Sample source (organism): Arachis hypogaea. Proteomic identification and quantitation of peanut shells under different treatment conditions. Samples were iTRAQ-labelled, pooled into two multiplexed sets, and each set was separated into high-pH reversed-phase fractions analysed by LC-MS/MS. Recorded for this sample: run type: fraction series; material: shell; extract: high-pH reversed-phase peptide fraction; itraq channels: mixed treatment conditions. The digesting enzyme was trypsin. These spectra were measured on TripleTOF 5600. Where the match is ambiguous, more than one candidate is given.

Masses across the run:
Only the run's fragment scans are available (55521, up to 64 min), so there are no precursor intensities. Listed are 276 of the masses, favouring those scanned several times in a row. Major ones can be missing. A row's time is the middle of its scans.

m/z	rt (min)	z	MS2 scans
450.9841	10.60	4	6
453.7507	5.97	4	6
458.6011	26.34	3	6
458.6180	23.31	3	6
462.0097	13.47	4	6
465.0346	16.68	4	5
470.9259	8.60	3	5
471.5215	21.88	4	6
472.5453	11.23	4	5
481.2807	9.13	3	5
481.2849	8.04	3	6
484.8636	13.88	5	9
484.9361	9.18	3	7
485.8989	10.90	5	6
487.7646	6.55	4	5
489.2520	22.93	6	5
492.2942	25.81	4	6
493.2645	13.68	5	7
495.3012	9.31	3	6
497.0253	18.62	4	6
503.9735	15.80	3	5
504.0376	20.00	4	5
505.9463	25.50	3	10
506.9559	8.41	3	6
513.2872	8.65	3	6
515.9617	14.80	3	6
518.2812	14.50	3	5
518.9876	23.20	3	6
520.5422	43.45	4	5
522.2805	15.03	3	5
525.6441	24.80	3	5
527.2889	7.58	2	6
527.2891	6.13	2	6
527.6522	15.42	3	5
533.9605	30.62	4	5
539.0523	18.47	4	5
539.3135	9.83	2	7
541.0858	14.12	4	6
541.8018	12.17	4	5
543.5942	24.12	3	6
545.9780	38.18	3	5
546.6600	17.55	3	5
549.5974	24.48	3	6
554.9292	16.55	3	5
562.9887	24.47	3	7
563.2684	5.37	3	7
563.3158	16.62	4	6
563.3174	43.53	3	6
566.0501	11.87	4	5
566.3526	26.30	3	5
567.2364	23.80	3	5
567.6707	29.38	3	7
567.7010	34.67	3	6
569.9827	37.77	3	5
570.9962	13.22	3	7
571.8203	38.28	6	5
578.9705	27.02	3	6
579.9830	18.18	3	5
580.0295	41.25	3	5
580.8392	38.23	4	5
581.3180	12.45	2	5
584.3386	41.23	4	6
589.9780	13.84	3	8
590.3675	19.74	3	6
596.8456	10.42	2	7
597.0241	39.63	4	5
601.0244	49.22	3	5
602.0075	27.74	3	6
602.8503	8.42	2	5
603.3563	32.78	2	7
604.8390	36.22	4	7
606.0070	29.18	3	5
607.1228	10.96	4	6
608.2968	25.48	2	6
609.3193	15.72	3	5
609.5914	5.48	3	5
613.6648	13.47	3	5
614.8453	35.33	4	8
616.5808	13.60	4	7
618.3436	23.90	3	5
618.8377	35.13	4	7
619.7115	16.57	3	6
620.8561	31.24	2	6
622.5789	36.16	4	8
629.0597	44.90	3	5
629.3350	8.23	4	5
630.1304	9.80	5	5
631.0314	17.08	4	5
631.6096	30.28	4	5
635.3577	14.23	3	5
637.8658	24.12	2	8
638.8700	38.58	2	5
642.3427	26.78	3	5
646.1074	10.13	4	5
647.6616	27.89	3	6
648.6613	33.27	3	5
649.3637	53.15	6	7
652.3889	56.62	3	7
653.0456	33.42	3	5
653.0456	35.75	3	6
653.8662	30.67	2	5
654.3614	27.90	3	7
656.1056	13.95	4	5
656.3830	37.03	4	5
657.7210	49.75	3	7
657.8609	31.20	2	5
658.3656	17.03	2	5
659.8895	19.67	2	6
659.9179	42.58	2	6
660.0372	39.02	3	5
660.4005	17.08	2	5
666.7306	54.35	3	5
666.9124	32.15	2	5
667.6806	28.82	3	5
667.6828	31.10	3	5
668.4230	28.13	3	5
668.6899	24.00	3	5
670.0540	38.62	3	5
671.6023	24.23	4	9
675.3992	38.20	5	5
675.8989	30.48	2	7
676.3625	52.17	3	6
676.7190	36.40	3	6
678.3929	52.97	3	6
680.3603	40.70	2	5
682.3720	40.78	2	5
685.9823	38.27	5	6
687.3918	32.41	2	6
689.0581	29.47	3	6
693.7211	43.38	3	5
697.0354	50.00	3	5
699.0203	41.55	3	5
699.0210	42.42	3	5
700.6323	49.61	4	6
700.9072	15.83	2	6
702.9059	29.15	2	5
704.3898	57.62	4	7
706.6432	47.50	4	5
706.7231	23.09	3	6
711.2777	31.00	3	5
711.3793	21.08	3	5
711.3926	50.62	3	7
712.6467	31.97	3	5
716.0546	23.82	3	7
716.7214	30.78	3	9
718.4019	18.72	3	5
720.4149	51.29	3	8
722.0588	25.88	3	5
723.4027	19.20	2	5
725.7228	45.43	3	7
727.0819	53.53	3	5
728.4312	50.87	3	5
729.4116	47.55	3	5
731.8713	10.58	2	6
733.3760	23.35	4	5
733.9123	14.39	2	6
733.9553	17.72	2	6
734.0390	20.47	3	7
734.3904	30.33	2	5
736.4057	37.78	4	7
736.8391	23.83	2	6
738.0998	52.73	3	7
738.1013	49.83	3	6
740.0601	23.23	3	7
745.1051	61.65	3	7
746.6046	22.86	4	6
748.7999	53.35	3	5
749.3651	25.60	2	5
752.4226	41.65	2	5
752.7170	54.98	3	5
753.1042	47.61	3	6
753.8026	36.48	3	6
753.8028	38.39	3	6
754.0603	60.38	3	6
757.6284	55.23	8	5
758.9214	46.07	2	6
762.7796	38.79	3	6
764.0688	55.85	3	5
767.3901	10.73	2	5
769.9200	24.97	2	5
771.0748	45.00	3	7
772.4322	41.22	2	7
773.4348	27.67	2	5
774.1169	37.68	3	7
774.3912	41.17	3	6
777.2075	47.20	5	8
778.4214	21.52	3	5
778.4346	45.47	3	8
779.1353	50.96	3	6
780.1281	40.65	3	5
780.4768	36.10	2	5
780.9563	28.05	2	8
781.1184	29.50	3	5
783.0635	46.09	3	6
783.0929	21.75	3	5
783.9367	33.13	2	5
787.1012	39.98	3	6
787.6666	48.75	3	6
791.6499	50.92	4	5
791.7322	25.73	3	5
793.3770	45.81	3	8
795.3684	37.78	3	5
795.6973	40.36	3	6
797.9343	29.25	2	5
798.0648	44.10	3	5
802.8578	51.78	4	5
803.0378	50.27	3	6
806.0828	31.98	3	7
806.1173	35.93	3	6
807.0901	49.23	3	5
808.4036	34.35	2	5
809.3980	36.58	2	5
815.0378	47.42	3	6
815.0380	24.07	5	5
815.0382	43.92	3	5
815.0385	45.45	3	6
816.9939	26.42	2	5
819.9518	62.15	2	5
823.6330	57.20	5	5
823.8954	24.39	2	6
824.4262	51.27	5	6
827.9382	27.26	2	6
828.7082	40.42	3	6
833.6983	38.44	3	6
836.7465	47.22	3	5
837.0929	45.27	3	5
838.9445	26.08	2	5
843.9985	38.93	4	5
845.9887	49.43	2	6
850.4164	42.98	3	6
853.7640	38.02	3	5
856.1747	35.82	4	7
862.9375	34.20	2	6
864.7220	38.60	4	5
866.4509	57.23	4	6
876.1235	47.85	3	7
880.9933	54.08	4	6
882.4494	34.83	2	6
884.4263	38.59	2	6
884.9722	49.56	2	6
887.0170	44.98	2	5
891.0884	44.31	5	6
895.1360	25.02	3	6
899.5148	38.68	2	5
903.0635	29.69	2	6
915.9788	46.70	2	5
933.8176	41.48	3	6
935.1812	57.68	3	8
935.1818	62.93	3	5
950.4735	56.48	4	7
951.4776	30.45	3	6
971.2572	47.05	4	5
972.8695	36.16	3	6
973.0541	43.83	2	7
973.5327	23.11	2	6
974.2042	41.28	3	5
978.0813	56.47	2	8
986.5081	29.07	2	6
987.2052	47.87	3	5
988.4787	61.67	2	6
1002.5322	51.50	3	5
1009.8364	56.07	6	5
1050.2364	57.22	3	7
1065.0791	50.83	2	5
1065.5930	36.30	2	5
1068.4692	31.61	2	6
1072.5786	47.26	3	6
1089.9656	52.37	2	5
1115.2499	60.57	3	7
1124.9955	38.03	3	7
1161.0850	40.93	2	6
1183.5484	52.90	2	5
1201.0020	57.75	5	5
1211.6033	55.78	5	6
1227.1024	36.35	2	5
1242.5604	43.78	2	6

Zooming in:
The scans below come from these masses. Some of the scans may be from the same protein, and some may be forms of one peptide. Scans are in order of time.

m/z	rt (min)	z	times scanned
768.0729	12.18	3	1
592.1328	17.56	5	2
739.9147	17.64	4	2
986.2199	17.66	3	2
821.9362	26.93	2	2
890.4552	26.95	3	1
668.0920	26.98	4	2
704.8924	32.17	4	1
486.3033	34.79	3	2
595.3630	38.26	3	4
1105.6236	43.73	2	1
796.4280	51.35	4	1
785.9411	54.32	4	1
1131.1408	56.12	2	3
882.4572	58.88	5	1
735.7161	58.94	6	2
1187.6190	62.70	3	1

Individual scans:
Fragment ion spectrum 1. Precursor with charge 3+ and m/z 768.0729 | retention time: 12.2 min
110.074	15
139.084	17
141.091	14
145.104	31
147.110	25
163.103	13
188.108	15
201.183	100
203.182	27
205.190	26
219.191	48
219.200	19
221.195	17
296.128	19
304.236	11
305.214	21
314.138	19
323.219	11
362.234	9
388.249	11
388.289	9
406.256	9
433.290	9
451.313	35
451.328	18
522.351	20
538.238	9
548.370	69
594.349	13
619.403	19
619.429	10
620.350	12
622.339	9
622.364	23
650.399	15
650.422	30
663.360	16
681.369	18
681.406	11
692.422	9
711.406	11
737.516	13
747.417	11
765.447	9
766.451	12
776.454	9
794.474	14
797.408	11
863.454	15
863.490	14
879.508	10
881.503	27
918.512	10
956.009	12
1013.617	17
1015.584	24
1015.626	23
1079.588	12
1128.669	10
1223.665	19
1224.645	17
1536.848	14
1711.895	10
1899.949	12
Fragment annotation:
* 548.37 = y2
* 451.31 = y1
* 881.50 = b6
* 305.21 = cleaved tag
* 1223.67 = b10
* 314.14 = internal PDT
* 619.40 = y3
* 681.37 = b4
* 663.36 = b4-H2O
* 863.49 = b6-H2O
* 594.35 = b3
* 766.45 = y4
* 1079.59 = y7
* 406.26 = b1
* 776.45 = b5-H2O
Assignment: (itraq8)-TTSSISIGGDPDTM(ox)APK(itraq8)
Confidence: 99%
Source protein: Small ribosomal subunit protein uS10c (Ahy_A10g050425, A0A445B9B7)

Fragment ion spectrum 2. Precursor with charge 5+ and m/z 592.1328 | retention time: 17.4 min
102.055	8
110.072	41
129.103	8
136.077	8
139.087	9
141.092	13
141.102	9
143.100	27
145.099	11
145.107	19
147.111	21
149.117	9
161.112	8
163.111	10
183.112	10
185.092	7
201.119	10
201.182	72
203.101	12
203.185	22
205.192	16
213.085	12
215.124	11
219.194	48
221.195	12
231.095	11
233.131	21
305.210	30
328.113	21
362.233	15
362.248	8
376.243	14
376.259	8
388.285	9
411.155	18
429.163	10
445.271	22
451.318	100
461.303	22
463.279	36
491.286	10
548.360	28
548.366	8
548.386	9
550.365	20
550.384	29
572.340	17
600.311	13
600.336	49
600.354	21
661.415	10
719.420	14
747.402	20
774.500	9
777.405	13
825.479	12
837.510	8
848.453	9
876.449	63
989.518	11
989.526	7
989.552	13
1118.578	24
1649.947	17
Fragment annotation:
* 451.32 = y1
* 876.45 = b5
* 600.34 = b3
* 110.07 = imm(H)
* 463.28 = b2
* 305.21 = cleaved tag
* 550.38 = y2
* 1118.58 = b7
* 445.27 = b2-H2O
* 328.11 = internal PDD
* 747.40 = b4
* 1649.95 = b9
* 572.34 = a3
* 362.23 = b1
* 600.31 = b8-H2O++
* 825.48 = b9++
* 429.16 = internal PDDT
* 661.42 = y3-H2O
* 848.45 = a5
* 774.50 = internal IEVK(itraq8)
* 102.06 = imm(E)
* 989.53 = b6
Assignment: (itraq8)-GTHFEIEVK(itraq8)PDDTVTEVK(itraq8)
Confidence: 99%
Source protein: Ubiquitin receptor RAD23 (Ahy_A09g042019, A0A445BEN5)

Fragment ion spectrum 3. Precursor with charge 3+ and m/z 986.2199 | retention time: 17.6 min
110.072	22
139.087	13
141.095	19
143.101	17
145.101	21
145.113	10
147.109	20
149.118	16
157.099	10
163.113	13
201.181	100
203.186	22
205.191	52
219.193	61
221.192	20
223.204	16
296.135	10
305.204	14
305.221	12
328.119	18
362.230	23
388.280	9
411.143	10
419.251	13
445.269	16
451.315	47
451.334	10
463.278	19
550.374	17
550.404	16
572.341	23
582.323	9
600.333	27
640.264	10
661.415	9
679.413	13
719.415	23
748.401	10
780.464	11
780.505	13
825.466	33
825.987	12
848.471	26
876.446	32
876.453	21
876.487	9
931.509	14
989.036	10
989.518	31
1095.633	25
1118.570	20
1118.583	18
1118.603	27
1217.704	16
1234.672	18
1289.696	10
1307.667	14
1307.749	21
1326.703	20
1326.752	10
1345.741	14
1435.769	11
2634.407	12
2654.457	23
The same neutral mass as scan 2, at another charge and at about the same time. The peaks in common include scan 2's b2, b3, b5, b6, b7, b9++, y1 and y2.
Fragment annotation:
* 451.32 = y1
* 825.47 = b9++
* 989.52 = b6
* 600.33 = b3
* 1095.63 = y7
* 362.23 = b1
* 572.34 = a3
* 110.07 = imm(H)
* 876.45 = b5
* 463.28 = b2
* 1118.58 = b7
* 550.37 = y2
* 445.27 = b2-H2O
* 931.51 = b11++
* 1307.67 = y9
* 679.41 = y3
* 780.46 = y4
* 989.04 = b12++
* 1289.70 = y9-H2O
* 661.42 = y3-H2O
* 582.32 = b3-H2O
Assignment: (itraq8)-GTHFEIEVK(itraq8)PDDTVTEVK(itraq8)
Confidence: 99%
Source protein: Ubiquitin receptor RAD23 (Ahy_A09g042019, A0A445BEN5)

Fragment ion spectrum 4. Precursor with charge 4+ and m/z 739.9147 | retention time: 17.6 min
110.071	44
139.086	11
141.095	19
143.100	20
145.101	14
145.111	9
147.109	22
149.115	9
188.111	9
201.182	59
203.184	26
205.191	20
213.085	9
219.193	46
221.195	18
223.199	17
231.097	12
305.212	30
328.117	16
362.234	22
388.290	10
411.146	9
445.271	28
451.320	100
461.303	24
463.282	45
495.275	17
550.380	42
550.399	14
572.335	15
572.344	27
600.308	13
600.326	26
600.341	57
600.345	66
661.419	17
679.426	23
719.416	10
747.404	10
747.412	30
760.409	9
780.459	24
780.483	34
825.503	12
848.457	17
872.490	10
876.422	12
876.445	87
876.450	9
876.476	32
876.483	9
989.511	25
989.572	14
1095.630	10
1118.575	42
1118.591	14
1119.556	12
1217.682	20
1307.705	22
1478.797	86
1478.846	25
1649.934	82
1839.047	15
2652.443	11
Same neutral mass as scan 2, at another charge and at about the same time. The peaks in common include scan 2's b2, b3, b4, b5, b7, b9, y1 and y2.
Fragment annotation:
* 451.32 = y1
* 1649.93 = b9
* 600.34 = b3
* 463.28 = b2
* 110.07 = imm(H)
* 1118.58 = b7
* 550.38 = y2
* 780.48 = y4
* 305.21 = cleaved tag
* 747.41 = b4
* 445.27 = b2-H2O
* 572.34 = a3
* 600.33 = b8-H2O++
* 679.43 = y3
* 362.23 = b1
* 1307.71 = y9
* 848.46 = a5
* 495.28 = b6++
* 661.42 = y3-H2O
* 1839.05 = y11
* 231.10 = internal TE
* 1095.63 = y7
* 719.42 = a4
* 876.45 = b5
* 213.09 = internal PD
Assignment: (itraq8)-GTHFEIEVK(itraq8)PDDTVTEVK(itraq8)
Confidence: 99%
Source protein: Ubiquitin receptor RAD23 (Ahy_A09g042019, A0A445BEN5)

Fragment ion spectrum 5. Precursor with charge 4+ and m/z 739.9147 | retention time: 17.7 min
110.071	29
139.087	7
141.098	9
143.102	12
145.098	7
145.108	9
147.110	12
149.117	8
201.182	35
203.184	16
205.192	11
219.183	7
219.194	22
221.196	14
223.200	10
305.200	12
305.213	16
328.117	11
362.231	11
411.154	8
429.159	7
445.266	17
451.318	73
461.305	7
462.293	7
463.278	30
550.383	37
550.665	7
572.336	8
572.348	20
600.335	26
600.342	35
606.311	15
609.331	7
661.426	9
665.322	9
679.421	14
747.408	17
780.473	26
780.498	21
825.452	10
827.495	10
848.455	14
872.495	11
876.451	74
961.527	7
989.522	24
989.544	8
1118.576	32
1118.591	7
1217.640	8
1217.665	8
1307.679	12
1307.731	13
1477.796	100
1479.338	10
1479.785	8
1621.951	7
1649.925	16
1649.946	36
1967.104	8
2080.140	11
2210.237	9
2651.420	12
Same precursor as scan 4 and at about the same time. Recurring here: scan 4's b5, b7, b9, y1, y2, y3, y4 and y9.
Fragment annotation:
* 876.45 = b5
* 451.32 = y1
* 550.38 = y2
* 1649.95 = b9
* 600.34 = b3
* 1118.58 = b7
* 463.28 = b2
* 110.07 = imm(H)
* 780.47 = y4
* 572.35 = a3
* 445.27 = b2-H2O
* 747.41 = b4
* 305.21 = cleaved tag
* 679.42 = y3
* 848.46 = a5
* 1307.68 = y9
* 362.23 = b1
* 661.43 = y3-H2O
* 2210.24 = y14
* 1217.64 = b8
* 989.54 = b6
* 429.16 = internal PDDT
* 609.33 = b8++
* 1621.95 = a9
Assignment: (itraq8)-GTHFEIEVK(itraq8)PDDTVTEVK(itraq8)
Confidence: 99%
Source protein: Ubiquitin receptor RAD23 (Ahy_A09g042019, A0A445BEN5)

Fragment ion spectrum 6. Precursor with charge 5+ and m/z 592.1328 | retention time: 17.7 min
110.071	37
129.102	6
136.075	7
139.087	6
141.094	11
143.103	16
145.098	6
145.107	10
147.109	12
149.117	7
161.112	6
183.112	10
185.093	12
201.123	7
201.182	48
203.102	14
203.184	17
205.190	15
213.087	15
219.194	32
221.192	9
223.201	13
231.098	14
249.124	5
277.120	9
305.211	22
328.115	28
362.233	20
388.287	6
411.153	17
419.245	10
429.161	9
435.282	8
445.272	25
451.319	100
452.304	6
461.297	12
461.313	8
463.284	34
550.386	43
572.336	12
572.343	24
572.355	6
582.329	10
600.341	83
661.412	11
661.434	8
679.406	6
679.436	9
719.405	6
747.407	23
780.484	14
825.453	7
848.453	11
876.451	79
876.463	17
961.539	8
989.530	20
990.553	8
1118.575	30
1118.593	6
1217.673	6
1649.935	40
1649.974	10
Same precursor as scan 2 and at about the same time. Shared peaks include that scan's b3, b4, b5, b6, b7, b9, y1 and y2.
Fragment annotation:
* 451.32 = y1
* 600.34 = b3
* 876.45 = b5
* 550.39 = y2
* 1649.94 = b9
* 110.07 = imm(H)
* 463.28 = b2
* 1118.58 = b7
* 328.12 = internal PDD
* 445.27 = b2-H2O
* 572.34 = a3
* 747.41 = b4
* 305.21 = cleaved tag
* 362.23 = b1
* 989.53 = b6
* 213.09 = internal PD
* 231.10 = internal TE
* 203.10 = internal TE-CO
* 780.48 = y4
* 185.09 = internal PD-CO
* 848.45 = a5
* 661.41 = y3-H2O
* 582.33 = b3-H2O
* 183.11 = internal TV-H2O
* 429.16 = internal PDDT
* 679.44 = y3
* 277.12 = internal FE
* 961.54 = a6
* 435.28 = a2
* 201.12 = internal TV
* 249.12 = internal FE-CO
Assignment: (itraq8)-GTHFEIEVK(itraq8)PDDTVTEVK(itraq8)
Confidence: 99%
Source protein: Ubiquitin receptor RAD23 (Ahy_A09g042019, A0A445BEN5)

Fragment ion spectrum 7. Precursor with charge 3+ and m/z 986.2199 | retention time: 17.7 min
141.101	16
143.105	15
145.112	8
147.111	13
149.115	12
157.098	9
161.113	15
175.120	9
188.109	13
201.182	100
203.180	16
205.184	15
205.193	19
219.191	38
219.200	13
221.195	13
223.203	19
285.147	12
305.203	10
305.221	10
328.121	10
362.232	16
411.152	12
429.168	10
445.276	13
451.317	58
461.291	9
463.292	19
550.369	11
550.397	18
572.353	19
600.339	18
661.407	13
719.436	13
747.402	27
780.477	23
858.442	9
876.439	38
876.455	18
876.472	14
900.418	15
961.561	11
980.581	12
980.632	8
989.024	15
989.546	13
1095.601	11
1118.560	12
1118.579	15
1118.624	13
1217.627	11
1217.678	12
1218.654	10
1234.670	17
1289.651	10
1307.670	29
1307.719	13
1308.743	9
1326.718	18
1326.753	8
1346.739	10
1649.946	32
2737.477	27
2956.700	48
Same precursor as scan 3 and at about the same time. Recurring here: that scan's b1, b3, b5, b7, b12++, y1 and y4.
Fragment annotation:
* 451.32 = y1
* 1649.95 = b9
* 747.40 = b4
* 780.48 = y4
* 572.35 = a3
* 600.34 = b3
* 550.40 = y2
* 876.46 = b5
* 362.23 = b1
* 1118.58 = b7
* 989.02 = b12++
* 989.55 = b6
* 1307.72 = y9
* 445.28 = b2-H2O
* 661.41 = y3-H2O
* 980.58 = y6
* 1095.60 = y7
* 1217.63 = b8
* 858.44 = b5-H2O
Assignment: (itraq8)-GTHFEIEVK(itraq8)PDDTVTEVK(itraq8)
Confidence: 99%
Source protein: Ubiquitin receptor RAD23 (Ahy_A09g042019, A0A445BEN5)

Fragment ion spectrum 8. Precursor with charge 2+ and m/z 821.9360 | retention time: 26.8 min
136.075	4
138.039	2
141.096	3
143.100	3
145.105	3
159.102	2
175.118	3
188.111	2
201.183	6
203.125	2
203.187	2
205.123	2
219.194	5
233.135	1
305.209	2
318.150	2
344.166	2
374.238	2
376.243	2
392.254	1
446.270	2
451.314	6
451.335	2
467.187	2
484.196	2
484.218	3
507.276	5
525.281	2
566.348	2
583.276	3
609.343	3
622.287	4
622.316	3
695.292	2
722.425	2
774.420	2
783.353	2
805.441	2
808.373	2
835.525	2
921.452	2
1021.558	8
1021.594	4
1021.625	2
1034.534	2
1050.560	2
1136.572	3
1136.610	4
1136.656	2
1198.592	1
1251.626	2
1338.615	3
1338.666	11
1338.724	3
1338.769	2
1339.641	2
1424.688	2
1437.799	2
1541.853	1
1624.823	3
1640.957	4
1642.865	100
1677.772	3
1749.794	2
Fragment annotation:
* 1642.87 = precursor
* 1021.56 = y9
* 507.28 = b2
* 1136.61 = y10
* 622.29 = b3
* 136.08 = imm(Y)
* 175.12 = y1
* 609.34 = y5
* 722.43 = y6
* 1251.63 = y11
* 808.37 = b5
* 1034.53 = b7
* 921.45 = b6
* 446.27 = y4
Assignment: (itraq8)-SDN(deam)GEILYGLTR
Confidence: 99%
Source protein: O-methyltransferase domain-containing protein (Ahy_B08g093550, A0A444Y6D7)

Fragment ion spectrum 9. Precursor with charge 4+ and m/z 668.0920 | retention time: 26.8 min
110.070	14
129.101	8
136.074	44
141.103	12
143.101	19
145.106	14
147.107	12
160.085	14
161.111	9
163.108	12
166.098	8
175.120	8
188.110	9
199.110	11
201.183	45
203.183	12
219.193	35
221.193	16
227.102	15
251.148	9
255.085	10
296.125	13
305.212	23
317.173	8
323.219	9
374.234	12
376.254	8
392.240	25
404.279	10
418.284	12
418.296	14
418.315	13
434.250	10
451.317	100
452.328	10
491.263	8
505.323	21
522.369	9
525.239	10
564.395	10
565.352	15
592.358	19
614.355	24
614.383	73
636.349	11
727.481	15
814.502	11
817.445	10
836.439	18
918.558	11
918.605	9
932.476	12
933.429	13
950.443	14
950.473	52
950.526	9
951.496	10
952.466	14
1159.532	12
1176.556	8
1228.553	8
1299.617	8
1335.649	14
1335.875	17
Fragment annotation:
* 451.32 = y1
* 614.38 = y2
* 950.47 = b6
* 136.07 = imm(Y)
* 392.24 = b1
* 305.21 = cleaved tag
* 505.32 = b2
* 592.36 = b3
* 836.44 = b5
* 933.43 = b6-NH3
* 1159.53 = b8-NH3
* 932.48 = b6-H2O
* 814.50 = y4
* 1176.56 = b8
Assignment: (itraq8)-SLSEDNPESASAFESSLYK(itraq8)
Confidence: 99%
Source protein: GBF-interacting protein 1 N-terminal domain-containing protein (Ahy_B03g061645, A0A444ZRL1)

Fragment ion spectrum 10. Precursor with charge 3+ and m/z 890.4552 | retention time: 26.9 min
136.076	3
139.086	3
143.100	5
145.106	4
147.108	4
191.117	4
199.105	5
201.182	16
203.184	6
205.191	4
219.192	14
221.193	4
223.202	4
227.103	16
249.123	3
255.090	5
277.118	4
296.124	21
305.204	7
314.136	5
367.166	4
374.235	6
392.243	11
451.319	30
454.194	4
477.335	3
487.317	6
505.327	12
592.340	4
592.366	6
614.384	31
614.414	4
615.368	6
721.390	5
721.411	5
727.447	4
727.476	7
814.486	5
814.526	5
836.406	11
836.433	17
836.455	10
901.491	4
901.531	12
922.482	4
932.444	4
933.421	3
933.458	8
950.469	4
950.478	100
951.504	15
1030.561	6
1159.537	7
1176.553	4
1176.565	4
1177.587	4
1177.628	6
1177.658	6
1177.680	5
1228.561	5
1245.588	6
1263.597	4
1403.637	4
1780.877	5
The same neutral mass as scan 9, in a different charge state and at about the same time. The peaks in common include scan 9's b2, b3, b5, b6, b8, y1, y2 and y4.
Fragment annotation:
* 614.38 = y2
* 451.32 = y1
* 296.12 = internal PES-H2O
* 836.43 = b5
* 505.33 = b2
* 901.53 = y5
* 392.24 = b1
* 933.46 = b6-NH3
* 727.48 = y3
* 1159.54 = b8-NH3
* 1177.63 = y7
* 592.37 = b3
* 487.32 = b2-H2O
* 1030.56 = y6
* 1245.59 = b9-H2O
* 814.49 = y4
* 314.14 = internal PES
* 721.41 = b4
* 932.44 = b6-H2O
* 1176.57 = b8
* 922.48 = a6
* 1263.60 = b9
* 1403.64 = b11-H2O
* 950.47 = b6
* 477.34 = a2
* 136.08 = imm(Y)
Assignment: (itraq8)-SLSEDNPESASAFESSLYK(itraq8)
Confidence: 99%
Source protein: GBF-interacting protein 1 N-terminal domain-containing protein (Ahy_B03g061645, A0A444ZRL1)

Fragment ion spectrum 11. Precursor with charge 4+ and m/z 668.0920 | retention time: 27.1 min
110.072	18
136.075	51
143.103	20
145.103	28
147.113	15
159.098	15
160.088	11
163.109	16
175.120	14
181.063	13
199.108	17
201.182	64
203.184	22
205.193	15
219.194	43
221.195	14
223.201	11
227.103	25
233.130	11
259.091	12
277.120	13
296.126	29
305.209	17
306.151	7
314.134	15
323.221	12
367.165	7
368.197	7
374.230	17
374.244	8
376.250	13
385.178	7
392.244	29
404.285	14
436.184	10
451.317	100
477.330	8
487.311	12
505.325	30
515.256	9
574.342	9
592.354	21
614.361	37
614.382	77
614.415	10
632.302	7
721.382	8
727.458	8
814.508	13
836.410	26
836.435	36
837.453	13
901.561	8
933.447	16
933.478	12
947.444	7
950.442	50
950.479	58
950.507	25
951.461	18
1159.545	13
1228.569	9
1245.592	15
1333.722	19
The same precursor as scan 9 and at about the same time. Recurring here: scan 9's b1, b2, b3, b5, b6, y1, y2 and y4.
Fragment annotation:
* 451.32 = y1
* 614.38 = y2
* 950.48 = b6
* 136.08 = imm(Y)
* 836.44 = b5
* 505.33 = b2
* 392.24 = b1
* 296.13 = internal PES-H2O
* 592.35 = b3
* 933.45 = b6-NH3
* 314.13 = internal PES
* 1245.59 = b9-H2O
* 1159.55 = b8-NH3
* 814.51 = y4
* 487.31 = b2-H2O
* 574.34 = b3-H2O
* 477.33 = a2
* 727.46 = y3
Assignment: (itraq8)-SLSEDNPESASAFESSLYK(itraq8)
Confidence: 99%
Source protein: GBF-interacting protein 1 N-terminal domain-containing protein (Ahy_B03g061645, A0A444ZRL1)

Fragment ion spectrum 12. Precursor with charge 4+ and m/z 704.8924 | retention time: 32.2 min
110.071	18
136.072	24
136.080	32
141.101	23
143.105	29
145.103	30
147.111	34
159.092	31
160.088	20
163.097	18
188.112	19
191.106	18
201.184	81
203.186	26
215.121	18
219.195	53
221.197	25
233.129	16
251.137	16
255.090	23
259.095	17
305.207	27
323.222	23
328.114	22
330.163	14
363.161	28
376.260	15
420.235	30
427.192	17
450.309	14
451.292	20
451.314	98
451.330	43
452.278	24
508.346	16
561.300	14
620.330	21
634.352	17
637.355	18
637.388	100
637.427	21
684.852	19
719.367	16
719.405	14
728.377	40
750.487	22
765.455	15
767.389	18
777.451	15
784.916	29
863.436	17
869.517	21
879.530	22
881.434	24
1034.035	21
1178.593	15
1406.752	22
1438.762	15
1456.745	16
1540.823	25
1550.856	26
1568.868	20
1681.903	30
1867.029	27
Fragment annotation:
* 637.39 = y2
* 451.31 = y1
* 728.38 = b7++
* 159.09 = imm(W)
* 1681.90 = b9
* 420.24 = b1
* 784.92 = b8++
* 750.49 = y3
* 879.53 = y4
* 1034.04 = b13++
* 620.33 = b5++
* 684.85 = b6++
* 719.37 = b7-H2O++
* 330.16 = internal ESL
Assignment: (itraq8)-DK(itraq8)EEEESLLGQAEIWK(itraq8)
Confidence: 99%
Source protein: O-methyltransferase domain-containing protein (Ahy_B08g093550, A0A444Y6D7)

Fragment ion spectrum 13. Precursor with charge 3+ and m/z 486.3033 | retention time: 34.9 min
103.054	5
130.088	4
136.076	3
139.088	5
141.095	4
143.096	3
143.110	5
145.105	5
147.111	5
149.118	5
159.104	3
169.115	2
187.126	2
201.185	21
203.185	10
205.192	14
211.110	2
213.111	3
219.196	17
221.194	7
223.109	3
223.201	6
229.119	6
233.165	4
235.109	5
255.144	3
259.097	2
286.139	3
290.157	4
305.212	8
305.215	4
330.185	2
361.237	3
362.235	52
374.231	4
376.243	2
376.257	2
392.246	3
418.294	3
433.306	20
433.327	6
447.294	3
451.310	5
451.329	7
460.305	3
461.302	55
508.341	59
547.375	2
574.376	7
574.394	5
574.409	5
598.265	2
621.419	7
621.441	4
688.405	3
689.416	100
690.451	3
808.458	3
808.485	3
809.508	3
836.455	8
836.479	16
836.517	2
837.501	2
Fragment annotation:
* 689.42 = b4
* 508.34 = y2
* 461.30 = b2
* 362.24 = b1
* 433.31 = a2
* 836.48 = b5
* 305.21 = cleaved tag
* 621.42 = y3
* 229.12 = internal LD
* 574.39 = b3
* 451.31 = y1
* 808.49 = a5
* 376.24 = y4-NH3++
Assignment: (itraq8)-GVLDFLGK(itraq8)
Confidence: 99%
Source protein: Dehydrin (Ahy_A07g036249, A0A445CFL9)

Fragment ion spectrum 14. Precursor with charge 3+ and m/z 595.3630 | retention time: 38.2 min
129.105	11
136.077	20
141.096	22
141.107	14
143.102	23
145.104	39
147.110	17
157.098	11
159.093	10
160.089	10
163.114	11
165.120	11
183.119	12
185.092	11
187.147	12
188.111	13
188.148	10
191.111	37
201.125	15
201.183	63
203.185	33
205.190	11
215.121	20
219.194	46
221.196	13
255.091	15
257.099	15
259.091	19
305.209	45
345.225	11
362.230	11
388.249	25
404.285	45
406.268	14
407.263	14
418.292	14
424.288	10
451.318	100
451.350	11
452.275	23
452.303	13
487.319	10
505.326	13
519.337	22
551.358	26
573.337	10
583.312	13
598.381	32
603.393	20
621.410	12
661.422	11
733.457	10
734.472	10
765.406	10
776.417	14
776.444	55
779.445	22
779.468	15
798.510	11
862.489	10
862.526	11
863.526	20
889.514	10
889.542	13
Fragment annotation:
* 451.32 = y1
* 776.44 = b5
* 404.29 = b1
* 598.38 = y2
* 505.33 = b2
* 889.54 = b6
* 661.42 = b4
* 798.51 = y4
* 487.32 = b2-H2O
Assignment: (itraq8)-VTVGDLPSIFK(itraq8)
Confidence: 99%
Source protein: Uncharacterized protein (Ahy_B07g088914, A0A444YFW6)

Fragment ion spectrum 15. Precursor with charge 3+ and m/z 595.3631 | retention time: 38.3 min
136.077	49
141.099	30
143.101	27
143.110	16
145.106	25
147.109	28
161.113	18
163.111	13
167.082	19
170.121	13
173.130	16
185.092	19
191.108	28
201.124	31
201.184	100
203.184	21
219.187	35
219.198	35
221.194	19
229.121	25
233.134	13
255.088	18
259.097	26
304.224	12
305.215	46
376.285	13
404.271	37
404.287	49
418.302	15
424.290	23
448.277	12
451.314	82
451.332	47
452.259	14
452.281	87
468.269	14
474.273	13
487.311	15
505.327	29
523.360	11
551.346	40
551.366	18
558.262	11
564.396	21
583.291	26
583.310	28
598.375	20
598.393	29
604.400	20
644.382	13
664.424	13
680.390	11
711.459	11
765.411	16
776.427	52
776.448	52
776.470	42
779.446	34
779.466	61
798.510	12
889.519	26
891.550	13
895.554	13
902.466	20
The same precursor as scan 14 and at about the same time. The peaks in common include that scan's b1, b2, b5, y1, y2 and y4.
Fragment annotation:
* 451.31 = y1
* 776.45 = b5
* 404.29 = b1
* 505.33 = b2
* 598.39 = y2
* 889.52 = b6
* 604.40 = b3
* 487.31 = b2-H2O
* 895.55 = y5
* 376.29 = a1
* 448.28 = y5++
* 798.51 = y4
* 711.46 = y3
Assignment: (itraq8)-VTVGDLPSIFK(itraq8)
Confidence: 99%
Source protein: Uncharacterized protein (Ahy_B07g088914, A0A444YFW6)

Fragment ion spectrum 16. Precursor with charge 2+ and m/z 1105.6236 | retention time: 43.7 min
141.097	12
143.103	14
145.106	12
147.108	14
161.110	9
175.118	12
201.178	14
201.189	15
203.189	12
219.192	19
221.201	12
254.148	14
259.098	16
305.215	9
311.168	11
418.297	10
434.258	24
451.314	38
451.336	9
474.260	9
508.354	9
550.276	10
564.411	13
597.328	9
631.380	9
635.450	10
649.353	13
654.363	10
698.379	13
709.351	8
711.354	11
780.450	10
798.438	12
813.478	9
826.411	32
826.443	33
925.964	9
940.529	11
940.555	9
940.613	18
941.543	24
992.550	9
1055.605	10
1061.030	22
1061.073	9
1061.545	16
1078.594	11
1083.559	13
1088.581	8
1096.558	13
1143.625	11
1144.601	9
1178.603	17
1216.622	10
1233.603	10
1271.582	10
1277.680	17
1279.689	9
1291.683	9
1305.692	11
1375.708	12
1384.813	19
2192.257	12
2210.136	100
Fragment annotation:
* 451.31 = y1
* 826.41 = b5
* 434.26 = b1
* 1384.81 = y10
* 698.38 = b3
* 564.41 = y2
* 798.44 = a5
* 1375.71 = b10
* 1233.60 = b8
* 635.45 = y3
* 597.33 = b2
* 305.22 = cleaved tag
Assignment: (itraq8)-EYTGAPYFAAISALK(itraq8)
Confidence: 99%
Source protein: ATP-dependent (S)-NAD(P)H-hydrate dehydratase (Ahy_A10g050581, A0A445B9V8)

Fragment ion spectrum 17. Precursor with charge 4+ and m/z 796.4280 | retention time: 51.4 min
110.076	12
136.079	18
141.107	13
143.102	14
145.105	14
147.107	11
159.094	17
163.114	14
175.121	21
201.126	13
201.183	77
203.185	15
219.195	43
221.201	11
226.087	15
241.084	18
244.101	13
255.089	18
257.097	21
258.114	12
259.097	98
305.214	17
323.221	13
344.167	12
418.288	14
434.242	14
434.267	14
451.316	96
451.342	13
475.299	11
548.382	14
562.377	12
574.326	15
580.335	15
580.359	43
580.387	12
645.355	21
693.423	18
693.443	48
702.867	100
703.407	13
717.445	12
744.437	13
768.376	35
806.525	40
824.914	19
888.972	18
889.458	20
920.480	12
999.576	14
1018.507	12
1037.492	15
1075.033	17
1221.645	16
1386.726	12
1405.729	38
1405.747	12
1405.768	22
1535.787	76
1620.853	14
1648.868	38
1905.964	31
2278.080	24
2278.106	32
Fragment annotation:
* 702.87 = b10++
* 451.32 = y1
* 1535.79 = b11
* 693.44 = y3
* 580.36 = y2
* 806.53 = y4
* 1648.87 = b12
* 768.38 = b11++
* 1905.96 = b14
* 2278.08 = b17
* 645.36 = b9++
* 824.91 = b12++
* 888.97 = b13++
* 305.21 = cleaved tag
* 1075.03 = b16++
* 1620.85 = a12
* 1386.73 = b10-H2O
Assignment: (itraq8)-EASALRDELDMLQEENEVILEK(itraq8)
Confidence: 99%
Source protein: Coiled-coil domain-containing protein (Ahy_A08g041182, A0A445C1W5)

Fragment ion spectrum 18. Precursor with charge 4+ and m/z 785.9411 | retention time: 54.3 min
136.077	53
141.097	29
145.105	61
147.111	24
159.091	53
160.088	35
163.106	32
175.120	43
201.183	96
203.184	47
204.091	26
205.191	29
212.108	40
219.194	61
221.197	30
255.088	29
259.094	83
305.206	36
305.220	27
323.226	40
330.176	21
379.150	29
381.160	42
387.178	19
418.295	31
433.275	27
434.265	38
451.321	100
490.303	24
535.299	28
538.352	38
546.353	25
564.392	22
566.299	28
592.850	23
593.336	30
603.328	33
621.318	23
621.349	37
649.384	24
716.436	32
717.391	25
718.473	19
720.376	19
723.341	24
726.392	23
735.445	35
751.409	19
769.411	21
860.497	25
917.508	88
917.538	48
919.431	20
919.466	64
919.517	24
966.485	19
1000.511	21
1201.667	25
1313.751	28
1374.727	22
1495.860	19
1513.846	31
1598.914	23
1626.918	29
Fragment annotation:
* 917.51 = y9
* 175.12 = y1
* 716.44 = y6
* 1513.85 = b8
* 1626.92 = b9
* 535.30 = y11-H2O++
* 860.50 = y8
* 1201.67 = y13
* 649.38 = b6++
* 592.85 = b5++
* 1495.86 = b8-H2O
Assignment: (itraq8)-EGFNK(itraq8)IESLVDVGGGLGGSLSEIVR
Confidence: 90%
Source protein: O-methyltransferase domain-containing protein (Ahy_B08g093550, A0A444Y6D7)

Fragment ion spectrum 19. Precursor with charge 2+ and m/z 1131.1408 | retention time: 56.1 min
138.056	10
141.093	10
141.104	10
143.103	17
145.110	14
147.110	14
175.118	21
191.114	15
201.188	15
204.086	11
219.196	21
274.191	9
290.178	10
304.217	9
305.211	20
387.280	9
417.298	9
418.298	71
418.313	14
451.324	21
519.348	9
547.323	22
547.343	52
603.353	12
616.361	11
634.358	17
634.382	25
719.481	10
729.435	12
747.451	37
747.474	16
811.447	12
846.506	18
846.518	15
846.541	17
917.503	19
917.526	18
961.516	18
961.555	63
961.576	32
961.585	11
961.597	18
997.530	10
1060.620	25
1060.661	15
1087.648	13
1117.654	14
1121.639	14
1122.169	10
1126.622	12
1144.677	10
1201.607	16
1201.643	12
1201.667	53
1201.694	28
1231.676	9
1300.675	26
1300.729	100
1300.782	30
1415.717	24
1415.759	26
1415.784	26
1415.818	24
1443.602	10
Relative to scan 18, this peptide measures about 879.47 Da lighter. Shared peaks include scan 18's y1, y9 and y13. Shifted by that mass: that scan's b8 to 634.38 (b3 here), b9 to 747.45 (b4 here).
Fragment annotation:
* 1300.73 = y14
* 418.30 = b1
* 961.56 = b6
* 547.34 = b2
* 747.45 = b4
* 1415.76 = y15
* 634.38 = b3
* 1060.62 = b7
* 175.12 = y1
* 305.21 = cleaved tag
* 917.50 = y9
* 846.52 = b5
* 1117.65 = b8
* 1201.64 = y13
* 729.44 = b4-H2O
* 1126.62 = y12-H2O
* 603.35 = y5
* 616.36 = b3-H2O
* 1231.68 = b10
* 274.19 = y2
* 519.35 = a2
Assignment: (itraq8)-IESLVDVGGGLGGSLSEIVR
Confidence: 99%
Source protein: O-methyltransferase domain-containing protein (Ahy_B08g093550, A0A444Y6D7)

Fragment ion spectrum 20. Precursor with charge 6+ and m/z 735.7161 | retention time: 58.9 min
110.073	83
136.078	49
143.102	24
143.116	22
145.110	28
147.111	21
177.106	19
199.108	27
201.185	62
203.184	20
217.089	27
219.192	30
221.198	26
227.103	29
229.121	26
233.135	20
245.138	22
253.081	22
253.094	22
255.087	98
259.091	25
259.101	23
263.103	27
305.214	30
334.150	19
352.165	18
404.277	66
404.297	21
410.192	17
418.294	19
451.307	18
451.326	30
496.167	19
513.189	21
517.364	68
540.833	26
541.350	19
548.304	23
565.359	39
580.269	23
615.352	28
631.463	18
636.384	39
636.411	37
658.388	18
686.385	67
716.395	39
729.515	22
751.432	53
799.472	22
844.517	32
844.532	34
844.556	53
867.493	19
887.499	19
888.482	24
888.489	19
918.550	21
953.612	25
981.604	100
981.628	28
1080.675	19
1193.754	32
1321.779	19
Fragment annotation:
* 981.60 = b6
* 110.07 = imm(H)
* 517.36 = b2
* 404.28 = b1
* 844.56 = b5
* 751.43 = y5
* 565.36 = y3
* 1193.75 = b8
* 451.33 = y1
* 305.21 = cleaved tag
* 540.83 = b7++
* 953.61 = a6
* 888.48 = y6
* 729.52 = b4
* 513.19 = internal PEGND
* 1080.68 = b7
Assignment: (itraq8)-VIIVDHVLQPEGNDLFDDTGFAFDMMLLAHN(deam)AGGK(itraq8)
Confidence: 60%
Lower-ranked matches: (itraq8)-VIIVDHVLQPEGNDLFDDTGFAFDMMLLAHNAGGK(itraq8) with an M+1 precursor - 15%; (itraq8)-VIIVDHVLQPEGN(deam)DLFDDTGFAFDMMLLAHNAGGK(itraq8) - 10%
Deamidation and a 13C precursor both add about 1 Da.
Source protein: O-methyltransferase domain-containing protein (Ahy_B08g093550, A0A444Y6D7)

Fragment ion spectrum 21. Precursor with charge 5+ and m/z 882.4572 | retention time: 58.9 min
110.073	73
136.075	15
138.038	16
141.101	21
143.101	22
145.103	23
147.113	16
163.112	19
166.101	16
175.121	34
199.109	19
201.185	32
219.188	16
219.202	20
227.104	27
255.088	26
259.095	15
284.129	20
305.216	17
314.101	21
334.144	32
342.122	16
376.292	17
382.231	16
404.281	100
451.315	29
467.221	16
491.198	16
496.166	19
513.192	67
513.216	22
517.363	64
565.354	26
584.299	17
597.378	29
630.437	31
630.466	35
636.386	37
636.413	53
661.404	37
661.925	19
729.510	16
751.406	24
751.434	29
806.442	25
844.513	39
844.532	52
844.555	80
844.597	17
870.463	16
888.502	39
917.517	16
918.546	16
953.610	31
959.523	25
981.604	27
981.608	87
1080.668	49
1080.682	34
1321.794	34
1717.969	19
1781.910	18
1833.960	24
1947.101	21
Fragment annotation:
* 404.28 = b1
* 844.56 = b5
* 110.07 = imm(H)
* 513.19 = internal PEGND
* 517.36 = b2
* 1080.67 = b7
* 636.39 = y4
* 661.40 = b9++
* 1321.79 = b9
* 630.44 = b3
* 451.32 = y1
* 597.38 = b8++
* 981.60 = b6
* 565.35 = y3
* 1833.96 = b14
* 1947.10 = b15
* 376.29 = a1
* 491.20 = internal DMML
* 729.51 = b4
* 870.46 = y6-NH3
* 917.52 = b14++
Assignment: (itraq8)-VIIVDHVLQPEGNDLFDDTGFAFDMMLLAHNAGGK(itraq8)
Confidence: 90%
Source protein: O-methyltransferase domain-containing protein (Ahy_B08g093550, A0A444Y6D7)

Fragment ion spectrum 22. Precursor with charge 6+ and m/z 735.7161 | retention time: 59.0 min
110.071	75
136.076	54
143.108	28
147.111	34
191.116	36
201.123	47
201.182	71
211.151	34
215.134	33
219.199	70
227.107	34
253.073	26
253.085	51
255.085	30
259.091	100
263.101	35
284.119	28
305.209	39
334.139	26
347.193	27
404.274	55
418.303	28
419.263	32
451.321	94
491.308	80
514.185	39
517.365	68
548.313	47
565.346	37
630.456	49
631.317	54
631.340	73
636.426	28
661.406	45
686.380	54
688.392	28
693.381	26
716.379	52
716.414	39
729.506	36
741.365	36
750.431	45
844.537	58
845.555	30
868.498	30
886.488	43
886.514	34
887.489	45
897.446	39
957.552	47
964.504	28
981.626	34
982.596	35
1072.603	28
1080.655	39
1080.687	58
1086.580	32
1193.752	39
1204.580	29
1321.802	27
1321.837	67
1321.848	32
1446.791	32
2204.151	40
Fragment annotation:
* 451.32 = y1
* 491.31 = b6++
* 110.07 = imm(H)
* 517.37 = b2
* 844.54 = b5
* 1080.69 = b7
* 404.27 = b1
* 630.46 = b3
* 887.49 = y6
* 661.41 = b9++
* 750.43 = y5
* 305.21 = cleaved tag
* 1193.75 = b8
* 897.45 = y22+++
* 729.51 = b4
* 1446.79 = y11
* 1321.80 = b9
* 334.14 = internal AFD
Assignment: (itraq8)-VIIVDHVLQPEGNDLFDDTGFAFDMMLLAHNAGGK(itraq8) with an M+1 precursor
Confidence: 60%
Lower-ranked matches: (itraq8)-VIIVDHVLQPEGN(deam)DLFDDTGFAFDMMLLAHNAGGK(itraq8) - 30%
Deamidation and a 13C precursor both add about 1 Da.
Source protein: O-methyltransferase domain-containing protein (Ahy_B08g093550, A0A444Y6D7)

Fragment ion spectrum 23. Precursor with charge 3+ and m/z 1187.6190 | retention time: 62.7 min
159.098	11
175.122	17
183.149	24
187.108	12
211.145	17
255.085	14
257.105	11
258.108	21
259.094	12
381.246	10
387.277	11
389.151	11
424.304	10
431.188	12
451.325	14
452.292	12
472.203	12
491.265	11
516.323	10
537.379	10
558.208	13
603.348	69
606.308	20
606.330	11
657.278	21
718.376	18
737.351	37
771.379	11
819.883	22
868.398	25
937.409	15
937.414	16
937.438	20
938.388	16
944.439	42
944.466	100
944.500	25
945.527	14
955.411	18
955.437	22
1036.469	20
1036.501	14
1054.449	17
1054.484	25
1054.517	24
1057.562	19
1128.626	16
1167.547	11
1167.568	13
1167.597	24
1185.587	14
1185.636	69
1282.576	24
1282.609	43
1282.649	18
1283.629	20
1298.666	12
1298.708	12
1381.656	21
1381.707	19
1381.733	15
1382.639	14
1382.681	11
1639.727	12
Fragment annotation:
* 944.47 = y8
* 603.35 = y5
* 1185.64 = y11
* 1282.61 = b9
* 737.35 = b4
* 1054.48 = b7
* 868.40 = b5
* 1167.60 = y11-H2O
* 183.15 = internal LP-CO
* 1381.66 = b10
* 657.28 = internal PEDSEV
* 1036.47 = b7-H2O
* 606.31 = b3
* 1057.56 = y9
* 718.38 = y6
* 955.41 = b6
* 211.15 = internal LP
* 175.12 = y1
* 937.41 = b6-H2O
* 558.21 = internal PEDSE
* 1167.57 = b8
* 187.11 = internal SV
* 1298.71 = y12
* 452.29 = internal PLLGA
* 387.28 = y3
* 389.15 = internal QEM
* 516.32 = y4
Assignment: (itraq8)-GEDMMSVLDVQEMLGLPLLGAIPEDSEVIR
Confidence: 99%
Source protein: CobQ/CobB/MinD/ParA nucleotide binding domain-containing protein (Ahy_A05g021916, A0A445CYT4)

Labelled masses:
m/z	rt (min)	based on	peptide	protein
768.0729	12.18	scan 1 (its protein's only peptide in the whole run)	(itraq8)-TTSSISIGGDPDTM(ox)APK(itraq8)	Small ribosomal subunit protein uS10c (A0A445B9B7) (rests on one peptide)
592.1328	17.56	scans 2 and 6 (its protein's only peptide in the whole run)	(itraq8)-GTHFEIEVK(itraq8)PDDTVTEVK(itraq8)	Ubiquitin receptor RAD23 (A0A445BEN5) (rests on one peptide)
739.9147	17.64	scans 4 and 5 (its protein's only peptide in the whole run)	(itraq8)-GTHFEIEVK(itraq8)PDDTVTEVK(itraq8)	Ubiquitin receptor RAD23 (A0A445BEN5) (rests on one peptide)
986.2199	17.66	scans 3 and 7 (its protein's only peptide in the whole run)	(itraq8)-GTHFEIEVK(itraq8)PDDTVTEVK(itraq8)	Ubiquitin receptor RAD23 (A0A445BEN5) (rests on one peptide)
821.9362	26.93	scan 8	(itraq8)-SDN(deam)GEILYGLTR	O-methyltransferase domain-containing protein (A0A444Y6D7)
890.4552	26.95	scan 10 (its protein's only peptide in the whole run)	(itraq8)-SLSEDNPESASAFESSLYK(itraq8)	GBF-interacting protein 1 N-terminal domain-containing protein (A0A444ZRL1) (rests on one peptide)
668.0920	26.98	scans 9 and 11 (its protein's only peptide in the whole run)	(itraq8)-SLSEDNPESASAFESSLYK(itraq8)	GBF-interacting protein 1 N-terminal domain-containing protein (A0A444ZRL1) (rests on one peptide)
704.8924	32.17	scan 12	(itraq8)-DK(itraq8)EEEESLLGQAEIWK(itraq8)	O-methyltransferase domain-containing protein (A0A444Y6D7)
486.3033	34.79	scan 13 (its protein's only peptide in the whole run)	(itraq8)-GVLDFLGK(itraq8)	Dehydrin (A0A445CFL9) (rests on one peptide)
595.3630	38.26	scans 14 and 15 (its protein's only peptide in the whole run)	(itraq8)-VTVGDLPSIFK(itraq8)	Uncharacterized protein (A0A444YFW6) (rests on one peptide)
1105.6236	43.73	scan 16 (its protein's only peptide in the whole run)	(itraq8)-EYTGAPYFAAISALK(itraq8)	ATP-dependent (S)-NAD(P)H-hydrate dehydratase (A0A445B9V8) (rests on one peptide)
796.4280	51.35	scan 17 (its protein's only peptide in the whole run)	(itraq8)-EASALRDELDMLQEENEVILEK(itraq8)	Coiled-coil domain-containing protein (A0A445C1W5) (rests on one peptide)
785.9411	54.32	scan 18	(itraq8)-EGFNK(itraq8)IESLVDVGGGLGGSLSEIVR	O-methyltransferase domain-containing protein (A0A444Y6D7)
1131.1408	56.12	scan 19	(itraq8)-IESLVDVGGGLGGSLSEIVR	O-methyltransferase domain-containing protein (A0A444Y6D7)
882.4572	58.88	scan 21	(itraq8)-VIIVDHVLQPEGNDLFDDTGFAFDMMLLAHNAGGK(itraq8)	O-methyltransferase domain-containing protein (A0A444Y6D7)
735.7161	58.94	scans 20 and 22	(itraq8)-VIIVDHVLQPEGNDLFDDTGFAFDMMLLAHN(deam)AGGK(itraq8) (uncertain)	O-methyltransferase domain-containing protein (A0A444Y6D7)
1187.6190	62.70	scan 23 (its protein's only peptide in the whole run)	(itraq8)-GEDMMSVLDVQEMLGLPLLGAIPEDSEVIR	CobQ/CobB/MinD/ParA nucleotide binding domain-containing protein (A0A445CYT4) (rests on one peptide)

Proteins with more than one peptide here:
- Scans 8, 12, 18, 19, 20, 21 and 22: 5 peptides of O-methyltransferase domain-containing protein (Ahy_B08g093550, A0A444Y6D7). These scans cover residues 86-101, 169-180, 269-293 and 366-400 of its 436 residues.